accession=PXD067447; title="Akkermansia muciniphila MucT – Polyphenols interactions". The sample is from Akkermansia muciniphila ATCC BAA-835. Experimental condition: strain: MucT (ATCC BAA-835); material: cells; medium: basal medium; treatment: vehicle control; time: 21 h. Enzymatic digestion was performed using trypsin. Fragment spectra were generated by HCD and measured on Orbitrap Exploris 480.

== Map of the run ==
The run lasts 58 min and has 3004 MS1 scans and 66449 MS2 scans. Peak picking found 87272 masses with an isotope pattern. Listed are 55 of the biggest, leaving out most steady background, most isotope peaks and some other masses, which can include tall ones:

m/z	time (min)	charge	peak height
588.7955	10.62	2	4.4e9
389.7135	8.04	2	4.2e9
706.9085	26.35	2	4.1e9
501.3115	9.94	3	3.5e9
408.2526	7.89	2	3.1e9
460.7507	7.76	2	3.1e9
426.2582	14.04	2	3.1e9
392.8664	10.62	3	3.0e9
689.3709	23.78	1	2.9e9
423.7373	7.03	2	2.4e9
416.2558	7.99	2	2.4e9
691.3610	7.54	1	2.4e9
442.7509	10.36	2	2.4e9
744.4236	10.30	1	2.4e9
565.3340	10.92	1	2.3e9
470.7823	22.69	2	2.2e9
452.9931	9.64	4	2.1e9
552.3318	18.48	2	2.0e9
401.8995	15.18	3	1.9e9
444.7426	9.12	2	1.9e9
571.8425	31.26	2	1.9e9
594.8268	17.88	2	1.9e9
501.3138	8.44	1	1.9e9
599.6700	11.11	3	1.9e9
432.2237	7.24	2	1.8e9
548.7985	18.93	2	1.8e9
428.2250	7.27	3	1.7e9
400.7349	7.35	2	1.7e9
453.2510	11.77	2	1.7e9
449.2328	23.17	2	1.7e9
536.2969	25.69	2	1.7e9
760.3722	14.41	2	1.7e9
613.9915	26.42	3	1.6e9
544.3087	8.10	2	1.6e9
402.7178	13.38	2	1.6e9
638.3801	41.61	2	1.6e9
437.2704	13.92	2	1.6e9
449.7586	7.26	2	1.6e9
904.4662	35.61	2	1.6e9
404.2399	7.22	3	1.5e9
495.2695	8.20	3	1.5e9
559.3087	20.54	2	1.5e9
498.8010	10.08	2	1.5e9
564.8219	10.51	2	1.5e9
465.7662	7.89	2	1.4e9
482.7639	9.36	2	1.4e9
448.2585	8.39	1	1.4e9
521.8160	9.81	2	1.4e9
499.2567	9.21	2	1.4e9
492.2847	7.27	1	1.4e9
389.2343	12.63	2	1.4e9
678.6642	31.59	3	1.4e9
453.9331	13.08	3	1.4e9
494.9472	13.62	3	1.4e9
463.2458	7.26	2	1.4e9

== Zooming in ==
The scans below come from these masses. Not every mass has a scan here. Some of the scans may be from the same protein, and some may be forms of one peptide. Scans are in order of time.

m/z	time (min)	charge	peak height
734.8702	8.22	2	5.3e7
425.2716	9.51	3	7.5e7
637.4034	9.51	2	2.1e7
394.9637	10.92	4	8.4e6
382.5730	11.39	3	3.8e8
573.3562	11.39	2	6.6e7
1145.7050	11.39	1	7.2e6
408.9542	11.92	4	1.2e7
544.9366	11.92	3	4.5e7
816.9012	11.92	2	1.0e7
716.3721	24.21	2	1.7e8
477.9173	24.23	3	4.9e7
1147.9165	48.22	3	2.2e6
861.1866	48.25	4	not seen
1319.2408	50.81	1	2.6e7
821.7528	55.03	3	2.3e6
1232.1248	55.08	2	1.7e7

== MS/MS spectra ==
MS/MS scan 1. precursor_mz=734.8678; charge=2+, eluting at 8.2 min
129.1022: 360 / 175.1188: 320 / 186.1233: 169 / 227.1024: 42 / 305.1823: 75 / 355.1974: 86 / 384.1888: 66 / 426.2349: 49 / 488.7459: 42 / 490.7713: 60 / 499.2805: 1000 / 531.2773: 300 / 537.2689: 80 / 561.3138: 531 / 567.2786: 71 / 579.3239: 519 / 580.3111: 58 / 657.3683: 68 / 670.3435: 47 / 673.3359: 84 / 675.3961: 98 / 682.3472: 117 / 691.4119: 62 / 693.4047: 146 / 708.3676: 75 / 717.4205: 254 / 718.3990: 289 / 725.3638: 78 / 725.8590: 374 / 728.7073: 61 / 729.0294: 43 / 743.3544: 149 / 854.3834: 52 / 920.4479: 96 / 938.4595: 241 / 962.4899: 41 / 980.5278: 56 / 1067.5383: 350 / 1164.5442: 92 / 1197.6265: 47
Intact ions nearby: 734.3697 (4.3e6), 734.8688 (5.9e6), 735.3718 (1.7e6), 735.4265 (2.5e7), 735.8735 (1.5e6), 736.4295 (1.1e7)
Shortlist: {"ESGKPVQPDPEKAS": "strong"}
Fragment annotation: 305.1823 y_3; 355.1974 internal PEK; 384.1888 b_4-H2O; 426.2349 internal PEKA; 531.2773 y_5; 537.2689 internal PVQPD; 567.2786 internal PDPEK; 580.3111 b_6-H2O; 670.3435 y_13²⁺; 673.3359 b_13-H2O²⁺; 682.3472 b_13²⁺; 708.3676 b_7-H2O; 725.8590 p-H2O²⁺; 743.3544 y_7; 854.3834 y_8-NH3; 920.4479 b_9-H2O; 938.4595 b_9; 1067.5383 y_10; 1164.5442 b_11

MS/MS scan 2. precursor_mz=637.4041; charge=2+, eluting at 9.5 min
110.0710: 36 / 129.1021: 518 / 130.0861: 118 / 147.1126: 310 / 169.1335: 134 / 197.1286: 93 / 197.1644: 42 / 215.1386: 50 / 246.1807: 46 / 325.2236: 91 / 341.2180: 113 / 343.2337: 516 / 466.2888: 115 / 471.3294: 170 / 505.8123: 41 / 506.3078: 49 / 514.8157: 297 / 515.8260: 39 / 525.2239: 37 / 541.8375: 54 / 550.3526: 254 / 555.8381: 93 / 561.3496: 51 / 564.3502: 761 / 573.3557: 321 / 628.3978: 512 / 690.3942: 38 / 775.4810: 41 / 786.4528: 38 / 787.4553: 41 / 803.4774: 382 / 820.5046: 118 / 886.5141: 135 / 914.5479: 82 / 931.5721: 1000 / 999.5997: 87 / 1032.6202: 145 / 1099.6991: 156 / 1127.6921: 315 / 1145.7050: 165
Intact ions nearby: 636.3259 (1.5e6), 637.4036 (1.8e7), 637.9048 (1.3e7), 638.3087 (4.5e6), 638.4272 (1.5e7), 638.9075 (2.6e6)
Shortlist: {"KIYRLEKPVK": "very strong"}
Fragment annotation: 129.1021 y_1-H2O; 130.0861 y_1-NH3; 147.1126 y_1; 169.1335 internal PV-CO; 197.1286 internal PV; 246.1807 y_2; 325.2236 y_3-H2O; 343.2337 y_3; 466.2888 b_7²⁺; 471.3294 y_4; 505.8123 b_8-H2O²⁺; 506.3078 b_8-NH3²⁺; 514.8157 b_8²⁺; 555.8381 b_9-NH3²⁺; 561.3496 b_4; 564.3502 b_9²⁺; 573.3557 y_9²⁺; 628.3978 p-H2O²⁺; 775.4810 a_6; 786.4528 b_6-NH3; 803.4774 b_6; 914.5479 b_7-NH3; 931.5721 b_7; 1032.6202 y_8; 1099.6991 a_9; 1127.6921 b_9; 1145.7050 y_9

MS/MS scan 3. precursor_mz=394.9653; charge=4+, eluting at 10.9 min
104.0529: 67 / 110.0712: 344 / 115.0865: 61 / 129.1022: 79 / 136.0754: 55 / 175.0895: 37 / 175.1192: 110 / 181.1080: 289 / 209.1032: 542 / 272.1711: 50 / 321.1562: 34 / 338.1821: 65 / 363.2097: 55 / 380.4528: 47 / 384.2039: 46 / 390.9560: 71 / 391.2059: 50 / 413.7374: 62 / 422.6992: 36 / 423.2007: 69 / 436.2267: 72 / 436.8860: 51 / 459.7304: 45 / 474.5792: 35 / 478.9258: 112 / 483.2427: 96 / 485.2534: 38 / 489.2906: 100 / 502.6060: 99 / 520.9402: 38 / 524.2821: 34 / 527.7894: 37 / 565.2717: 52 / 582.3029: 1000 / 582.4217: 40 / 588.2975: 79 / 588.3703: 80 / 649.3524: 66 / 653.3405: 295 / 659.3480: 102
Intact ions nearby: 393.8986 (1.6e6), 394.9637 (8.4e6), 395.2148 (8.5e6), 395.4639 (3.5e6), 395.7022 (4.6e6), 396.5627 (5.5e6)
Shortlist: {"AAHDKDLTHVWRK": "very strong"}
Fragment annotation: 110.0712 H immonium; 115.0865 a_2; 129.1022 y_1-H2O; 175.0895 b_5³⁺; 338.1821 internal THV; 363.2097 y_5²⁺; 413.7374 y_6²⁺; 478.9258 y_11³⁺; 489.2906 y_3; 502.6060 y_12³⁺; 527.7894 y_8²⁺; 588.3703 y_4; 649.3524 y_10²⁺

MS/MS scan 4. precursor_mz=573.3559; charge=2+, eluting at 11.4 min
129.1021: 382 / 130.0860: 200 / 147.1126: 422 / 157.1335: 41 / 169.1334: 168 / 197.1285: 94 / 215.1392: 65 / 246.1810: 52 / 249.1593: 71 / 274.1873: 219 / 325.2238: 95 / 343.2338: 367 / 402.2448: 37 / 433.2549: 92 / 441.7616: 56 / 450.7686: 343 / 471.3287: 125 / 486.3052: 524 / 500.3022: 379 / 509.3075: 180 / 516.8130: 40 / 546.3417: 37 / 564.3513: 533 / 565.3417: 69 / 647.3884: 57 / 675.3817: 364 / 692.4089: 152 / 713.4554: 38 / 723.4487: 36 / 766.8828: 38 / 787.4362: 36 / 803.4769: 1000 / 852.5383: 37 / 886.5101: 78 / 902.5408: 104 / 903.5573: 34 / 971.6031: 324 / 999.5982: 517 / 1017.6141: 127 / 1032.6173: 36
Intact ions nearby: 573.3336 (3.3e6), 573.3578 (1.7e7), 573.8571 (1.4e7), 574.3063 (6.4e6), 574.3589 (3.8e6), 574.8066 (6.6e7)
Relative to scan 2, this peptide measures about 128.10 Da lighter. Recurring here: that scan's y_1, y_2, y_3, y_4 and y_8. Shifted by that mass, divided by the ion's charge: that scan's b_4 to 433.2549 (b_3 here), b_6 to 675.3817 (b_5 here), b_7 to 803.4769 (b_6 here), b_7²⁺ to 402.2448 (b_6²⁺ here), b_8²⁺ to 450.7686 (b_7²⁺ here).
Shortlist: {"IYRLEKPVK": "very strong"}
Fragment annotation: 129.1021 y_1-H2O; 130.0860 y_1-NH3; 147.1126 y_1; 169.1334 internal PV-CO; 197.1285 internal PV; 246.1810 y_2; 249.1593 a_2; 325.2238 y_3-H2O; 343.2338 y_3; 402.2448 b_6²⁺; 433.2549 b_3; 441.7616 b_7-H2O²⁺; 450.7686 b_7²⁺; 471.3287 y_4; 500.3022 b_8²⁺; 516.8130 y_8²⁺; 546.3417 b_4; 564.3513 p-H2O²⁺; 647.3884 a_5; 675.3817 b_5; 713.4554 y_6; 803.4769 b_6; 971.6031 a_8; 999.5982 b_8; 1032.6173 y_8

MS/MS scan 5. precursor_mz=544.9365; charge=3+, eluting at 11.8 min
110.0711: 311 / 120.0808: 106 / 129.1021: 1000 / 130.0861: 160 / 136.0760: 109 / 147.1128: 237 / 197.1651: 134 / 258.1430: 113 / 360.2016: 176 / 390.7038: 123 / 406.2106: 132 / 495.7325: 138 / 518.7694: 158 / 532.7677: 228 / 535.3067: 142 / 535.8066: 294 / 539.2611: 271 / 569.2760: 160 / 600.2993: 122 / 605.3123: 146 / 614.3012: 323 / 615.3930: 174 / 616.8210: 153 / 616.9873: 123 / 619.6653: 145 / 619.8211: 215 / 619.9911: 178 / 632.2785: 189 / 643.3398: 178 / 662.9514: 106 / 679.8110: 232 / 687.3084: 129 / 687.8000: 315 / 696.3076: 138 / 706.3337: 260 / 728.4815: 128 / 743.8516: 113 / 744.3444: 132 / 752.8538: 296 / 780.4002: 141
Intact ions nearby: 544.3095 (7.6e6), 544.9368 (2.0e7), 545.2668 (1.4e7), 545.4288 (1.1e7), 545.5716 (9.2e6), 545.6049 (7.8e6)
Shortlist: {"KLQSADHFHYMQK": "very strong"}
Fragment annotation: 110.0711 H immonium; 120.0808 F immonium; 129.1021 y_1-H2O; 130.0861 y_1-NH3; 136.0760 Y immonium; 147.1128 y_1; 258.1430 y_2-NH3; 390.7038 b_7²⁺; 406.2106 y_3; 495.7325 y_7²⁺; 532.7677 b_9²⁺; 539.2611 p-NH3³⁺; 569.2760 y_4; 614.3012 b_10²⁺; 632.2785 y_10²⁺; 643.3398 b_6; 679.8110 b_11²⁺; 687.3084 y_11-H2O²⁺; 687.8000 y_11-NH3²⁺; 696.3076 y_11²⁺; 706.3337 y_5; 743.8516 b_12²⁺; 744.3444 y_12-NH3²⁺; 752.8538 y_12²⁺; 780.4002 b_7

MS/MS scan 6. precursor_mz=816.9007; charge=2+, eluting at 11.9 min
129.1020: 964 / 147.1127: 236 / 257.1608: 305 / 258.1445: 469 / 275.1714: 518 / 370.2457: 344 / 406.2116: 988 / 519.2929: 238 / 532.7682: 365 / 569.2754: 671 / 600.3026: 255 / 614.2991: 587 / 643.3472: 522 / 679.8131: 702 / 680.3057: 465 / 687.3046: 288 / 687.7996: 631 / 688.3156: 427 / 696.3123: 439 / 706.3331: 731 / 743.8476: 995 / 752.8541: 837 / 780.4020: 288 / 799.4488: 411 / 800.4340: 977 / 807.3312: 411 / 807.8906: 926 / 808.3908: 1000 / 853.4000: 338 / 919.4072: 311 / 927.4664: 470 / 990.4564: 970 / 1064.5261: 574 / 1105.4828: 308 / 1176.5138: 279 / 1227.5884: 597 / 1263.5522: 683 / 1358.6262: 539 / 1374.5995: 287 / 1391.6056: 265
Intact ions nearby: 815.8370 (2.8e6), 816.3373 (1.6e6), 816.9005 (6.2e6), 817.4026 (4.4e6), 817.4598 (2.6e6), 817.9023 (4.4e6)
The same neutral mass as scan 5, in a different charge state and at about the same time. The peaks in common include that scan's b_11²⁺, b_12²⁺, y_1, y_3, y_4, y_5, y_11²⁺ and y_12²⁺.
Shortlist: {"KLQSADHFHYMQK": "very strong"}
Fragment annotation: 129.1020 y_1-H2O; 147.1127 y_1; 257.1608 y_2-H2O; 258.1445 y_2-NH3; 275.1714 y_2; 370.2457 b_3; 406.2116 y_3; 532.7682 b_9²⁺; 569.2754 y_4; 614.2991 b_10²⁺; 643.3472 b_6; 679.8131 b_11²⁺; 687.3046 y_11-H2O²⁺; 687.7996 y_11-NH3²⁺; 696.3123 y_11²⁺; 706.3331 y_5; 743.8476 b_12²⁺; 752.8541 y_12²⁺; 780.4020 b_7; 807.8906 p-H2O²⁺; 808.3908 p-NH3²⁺; 853.4000 y_6; 927.4664 b_8; 990.4564 y_7; 1064.5261 b_9; 1105.4828 y_8; 1176.5138 y_9; 1227.5884 b_10; 1263.5522 y_10; 1358.6262 b_11; 1374.5995 y_11-NH3; 1391.6056 y_11

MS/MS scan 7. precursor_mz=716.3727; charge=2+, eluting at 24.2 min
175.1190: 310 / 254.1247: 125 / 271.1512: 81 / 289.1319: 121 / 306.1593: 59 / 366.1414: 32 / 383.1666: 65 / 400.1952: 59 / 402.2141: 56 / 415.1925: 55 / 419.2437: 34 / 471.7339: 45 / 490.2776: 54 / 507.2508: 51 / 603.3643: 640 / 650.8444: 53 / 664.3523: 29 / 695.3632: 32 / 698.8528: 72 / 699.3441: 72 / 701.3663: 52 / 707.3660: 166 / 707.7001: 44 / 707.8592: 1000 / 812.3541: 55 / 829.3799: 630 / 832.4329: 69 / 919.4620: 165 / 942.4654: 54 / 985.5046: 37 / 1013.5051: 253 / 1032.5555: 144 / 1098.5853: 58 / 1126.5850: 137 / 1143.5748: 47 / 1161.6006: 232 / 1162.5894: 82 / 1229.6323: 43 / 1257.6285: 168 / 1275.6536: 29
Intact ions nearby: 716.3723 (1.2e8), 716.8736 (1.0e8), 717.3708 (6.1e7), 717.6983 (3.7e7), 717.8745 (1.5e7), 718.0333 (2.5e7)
Shortlist: {"NRELSNDLAIMR": "very strong"}
Fragment annotation: 175.1190 y_1; 254.1247 b_2-NH3; 271.1512 b_2; 289.1319 y_2-NH3; 306.1593 y_2; 383.1666 b_3-NH3; 400.1952 b_3; 402.2141 y_3-NH3; 415.1925 b_7²⁺; 419.2437 y_3; 471.7339 b_8²⁺; 490.2776 y_4; 507.2508 b_9²⁺; 603.3643 y_5; 650.8444 y_11-NH3²⁺; 701.3663 y_6-NH3; 707.3660 p-H2O²⁺; 707.8592 p-NH3²⁺; 812.3541 b_7-NH3; 829.3799 b_7; 832.4329 y_7; 919.4620 y_8; 942.4654 b_8; 985.5046 a_9; 1013.5051 b_9; 1032.5555 y_9; 1098.5853 a_10; 1126.5850 b_10; 1143.5748 y_10-H2O; 1161.6006 y_10; 1229.6323 a_11; 1257.6285 b_11

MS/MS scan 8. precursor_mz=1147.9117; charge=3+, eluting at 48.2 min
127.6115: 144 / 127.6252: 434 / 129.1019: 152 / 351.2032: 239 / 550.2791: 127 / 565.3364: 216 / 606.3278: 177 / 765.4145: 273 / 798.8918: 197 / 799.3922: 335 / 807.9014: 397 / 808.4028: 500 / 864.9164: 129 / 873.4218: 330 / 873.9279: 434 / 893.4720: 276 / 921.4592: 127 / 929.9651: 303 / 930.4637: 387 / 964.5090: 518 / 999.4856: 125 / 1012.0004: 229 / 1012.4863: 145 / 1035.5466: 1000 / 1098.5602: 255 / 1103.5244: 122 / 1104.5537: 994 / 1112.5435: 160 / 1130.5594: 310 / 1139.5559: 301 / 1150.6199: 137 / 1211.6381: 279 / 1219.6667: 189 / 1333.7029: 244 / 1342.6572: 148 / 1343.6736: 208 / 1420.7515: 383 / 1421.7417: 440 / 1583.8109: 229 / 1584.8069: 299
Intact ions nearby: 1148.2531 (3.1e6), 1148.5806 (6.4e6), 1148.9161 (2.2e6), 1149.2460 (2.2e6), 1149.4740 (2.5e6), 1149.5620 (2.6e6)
Shortlist: {"KLFHQETDVLMNTGMLYSNAIAAQAETLGFK": "very strong"}
Fragment annotation: 129.1019 y_1-H2O; 351.2032 y_3; 565.3364 y_5; 606.3278 b_10²⁺; 765.4145 y_7; 798.8918 b_14-H2O²⁺; 799.3922 b_14-NH3²⁺; 807.9014 b_14²⁺; 808.4028 b_14²⁺ iso1; 864.9164 b_15-NH3²⁺; 873.4218 b_15²⁺; 873.9279 b_15²⁺ iso1; 893.4720 y_8; 921.4592 b_16-NH3²⁺; 929.9651 b_16²⁺; 930.4637 b_16²⁺ iso1; 964.5090 y_9; 999.4856 b_8; 1035.5466 y_10; 1098.5602 b_9; 1103.5244 b_19-NH3²⁺; 1211.6381 b_10; 1219.6667 y_12; 1333.7029 y_13; 1420.7515 y_14; 1583.8109 y_15; 1584.8069 y_15 iso1

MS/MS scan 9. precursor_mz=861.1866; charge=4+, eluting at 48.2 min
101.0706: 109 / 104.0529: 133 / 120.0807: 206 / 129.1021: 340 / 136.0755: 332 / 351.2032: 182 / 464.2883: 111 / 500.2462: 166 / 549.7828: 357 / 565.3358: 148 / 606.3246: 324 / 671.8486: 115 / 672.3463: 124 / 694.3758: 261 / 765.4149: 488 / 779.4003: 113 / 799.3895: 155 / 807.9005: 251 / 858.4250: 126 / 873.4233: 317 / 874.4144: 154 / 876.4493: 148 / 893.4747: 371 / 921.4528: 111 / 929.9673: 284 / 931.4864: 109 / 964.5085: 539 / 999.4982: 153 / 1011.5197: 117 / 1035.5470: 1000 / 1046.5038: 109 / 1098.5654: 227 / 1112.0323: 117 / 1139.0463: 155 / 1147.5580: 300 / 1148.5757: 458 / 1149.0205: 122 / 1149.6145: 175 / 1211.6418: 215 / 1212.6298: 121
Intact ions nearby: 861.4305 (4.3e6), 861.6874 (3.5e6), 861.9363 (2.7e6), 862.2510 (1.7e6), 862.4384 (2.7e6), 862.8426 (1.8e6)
Same neutral mass as scan 8, in a different charge state and at about the same time. Shared peaks include scan 8's b_15²⁺, b_16²⁺, y_3, y_5, y_7, y_8, y_9 and y_10.
Shortlist: {"KLFHQETDVLMNTGMLYSNAIAAQAETLGFK": "very strong"}
Fragment annotation: 101.0706 Q immonium; 104.0529 M immonium; 120.0807 F immonium; 129.1021 y_1-H2O; 136.0755 Y immonium; 351.2032 y_3; 464.2883 y_4; 500.2462 b_8²⁺; 549.7828 b_9²⁺; 565.3358 y_5; 606.3246 b_10²⁺; 671.8486 b_11²⁺; 672.3463 b_11²⁺ iso1; 694.3758 y_6; 765.4149 y_7; 779.4003 b_13²⁺; 799.3895 b_14-NH3²⁺; 807.9005 b_14²⁺; 873.4233 b_15²⁺; 876.4493 y_8-NH3; 893.4747 y_8; 921.4528 b_16-NH3²⁺; 929.9673 b_16²⁺; 964.5085 y_9; 999.4982 b_8; 1035.5470 y_10; 1046.5038 b_18-NH3²⁺; 1098.5654 b_9; 1112.0323 b_19²⁺; 1139.0463 b_20-NH3²⁺; 1147.5580 b_20²⁺; 1211.6418 b_10

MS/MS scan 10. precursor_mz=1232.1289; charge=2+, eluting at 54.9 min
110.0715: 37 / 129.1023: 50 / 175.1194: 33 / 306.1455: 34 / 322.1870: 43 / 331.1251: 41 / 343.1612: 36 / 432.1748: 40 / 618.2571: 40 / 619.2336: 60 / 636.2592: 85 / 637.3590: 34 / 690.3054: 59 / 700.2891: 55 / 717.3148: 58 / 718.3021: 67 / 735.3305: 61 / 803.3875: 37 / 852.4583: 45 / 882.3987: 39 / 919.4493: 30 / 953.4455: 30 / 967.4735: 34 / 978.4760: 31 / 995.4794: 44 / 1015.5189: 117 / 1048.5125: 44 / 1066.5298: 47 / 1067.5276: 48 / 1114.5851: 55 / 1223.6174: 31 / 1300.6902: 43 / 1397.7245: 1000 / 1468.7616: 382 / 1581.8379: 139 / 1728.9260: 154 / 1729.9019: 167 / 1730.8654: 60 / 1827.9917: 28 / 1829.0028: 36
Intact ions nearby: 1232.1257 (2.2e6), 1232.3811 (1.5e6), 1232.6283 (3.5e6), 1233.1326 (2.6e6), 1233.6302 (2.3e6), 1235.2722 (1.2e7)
Shortlist: {"GFTSNEVFLAPWVYNTTTIFR": "strong"}
Fragment annotation: 175.1194 y_1; 306.1455 b_3; 322.1870 y_2; 331.1251 internal SNE; 343.1612 internal NEV; 432.1748 internal TSNE; 618.2571 b_6-H2O; 619.2336 b_6-NH3; 636.2592 b_6; 637.3590 y_5; 717.3148 b_7-H2O; 718.3021 b_7-NH3; 735.3305 b_7; 852.4583 y_7; 882.3987 b_8; 995.4794 b_9; 1015.5189 y_8; 1048.5125 b_10-H2O; 1066.5298 b_10; 1067.5276 b_10 iso1; 1114.5851 y_9; 1223.6174 p-NH3²⁺; 1300.6902 y_10; 1397.7245 y_11; 1468.7616 y_12; 1581.8379 y_13; 1728.9260 y_14; 1827.9917 y_15; 1829.0028 y_15 iso1

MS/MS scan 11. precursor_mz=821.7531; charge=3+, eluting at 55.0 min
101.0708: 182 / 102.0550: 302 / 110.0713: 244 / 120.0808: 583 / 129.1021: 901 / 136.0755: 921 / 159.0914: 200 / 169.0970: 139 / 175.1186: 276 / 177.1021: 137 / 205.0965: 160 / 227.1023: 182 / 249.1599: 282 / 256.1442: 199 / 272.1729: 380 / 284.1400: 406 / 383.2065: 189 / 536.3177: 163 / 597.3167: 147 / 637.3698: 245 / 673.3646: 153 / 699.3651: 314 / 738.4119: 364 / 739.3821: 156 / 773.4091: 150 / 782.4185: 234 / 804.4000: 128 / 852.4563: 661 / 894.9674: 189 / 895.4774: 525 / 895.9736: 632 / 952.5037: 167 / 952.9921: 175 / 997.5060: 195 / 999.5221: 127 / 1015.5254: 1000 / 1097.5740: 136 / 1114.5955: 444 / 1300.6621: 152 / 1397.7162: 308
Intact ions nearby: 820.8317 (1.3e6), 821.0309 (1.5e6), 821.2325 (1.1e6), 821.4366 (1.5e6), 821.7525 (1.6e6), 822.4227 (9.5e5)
The same neutral mass as scan 10, in a different charge state and at about the same time. Shared peaks include that scan's y_1, y_5, y_7, y_8, y_9, y_10 and y_11.
Shortlist: {"GFTSNEVFLAPWVYNTTTIFR": "very strong"}
Fragment annotation: 102.0550 E immonium; 120.0808 F immonium; 136.0755 Y immonium; 159.0914 W immonium; 169.0970 internal AP; 175.1186 y_1; 177.1021 a_2; 205.0965 b_2; 256.1442 internal PW-CO; 284.1400 internal PW; 383.2065 internal PWV; 536.3177 y_4; 637.3698 y_5; 699.3651 y_11²⁺; 738.4119 y_6; 782.4185 y_13-H2O²⁺; 852.4563 y_7; 997.5060 y_8-H2O; 1015.5254 y_8; 1114.5955 y_9; 1300.6621 y_10; 1397.7162 y_11

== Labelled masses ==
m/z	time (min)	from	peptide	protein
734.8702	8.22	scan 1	ESGKPVQPDPEKAS	Glycoside hydrolase family 57 (B2UN71)
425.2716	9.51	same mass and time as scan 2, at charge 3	KIYRLEKPVK	Glycoside hydrolase family 57 (B2UN71)
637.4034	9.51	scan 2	KIYRLEKPVK	Glycoside hydrolase family 57 (B2UN71)
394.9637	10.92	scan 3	AAHDKDLTHVWRK	Glycoside hydrolase family 57 (B2UN71)
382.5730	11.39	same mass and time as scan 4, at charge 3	IYRLEKPVK	Glycoside hydrolase family 57 (B2UN71)
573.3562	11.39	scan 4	IYRLEKPVK	Glycoside hydrolase family 57 (B2UN71)
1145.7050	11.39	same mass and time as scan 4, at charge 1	IYRLEKPVK	Glycoside hydrolase family 57 (B2UN71)
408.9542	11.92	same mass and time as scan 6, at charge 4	KLQSADHFHYMQK	Glycoside hydrolase family 57 (B2UN71)
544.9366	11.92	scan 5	KLQSADHFHYMQK	Glycoside hydrolase family 57 (B2UN71)
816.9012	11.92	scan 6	KLQSADHFHYMQK	Glycoside hydrolase family 57 (B2UN71)
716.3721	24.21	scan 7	NRELSNDLAIMR	Glycoside hydrolase family 57 (B2UN71)
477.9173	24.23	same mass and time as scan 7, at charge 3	NRELSNDLAIMR	Glycoside hydrolase family 57 (B2UN71)
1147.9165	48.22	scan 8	KLFHQETDVLMNTGMLYSNAIAAQAETLGFK	Glycoside hydrolase family 57 (B2UN71)
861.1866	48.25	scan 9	KLFHQETDVLMNTGMLYSNAIAAQAETLGFK	Glycoside hydrolase family 57 (B2UN71)
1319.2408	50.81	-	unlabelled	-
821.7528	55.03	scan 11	GFTSNEVFLAPWVYNTTTIFR	Glycoside hydrolase family 57 (B2UN71)
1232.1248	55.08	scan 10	GFTSNEVFLAPWVYNTTTIFR	Glycoside hydrolase family 57 (B2UN71)

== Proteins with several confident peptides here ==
- Scans 1, 2, 3, 4, 5, 6, 7, 8, 9, 10 and 11: 8 peptides of Glycoside hydrolase family 57 (Amuc_1868, B2UN71). These scans cover residues 133-163, 176-208, 317-351 and 382-395 of its 395 residues.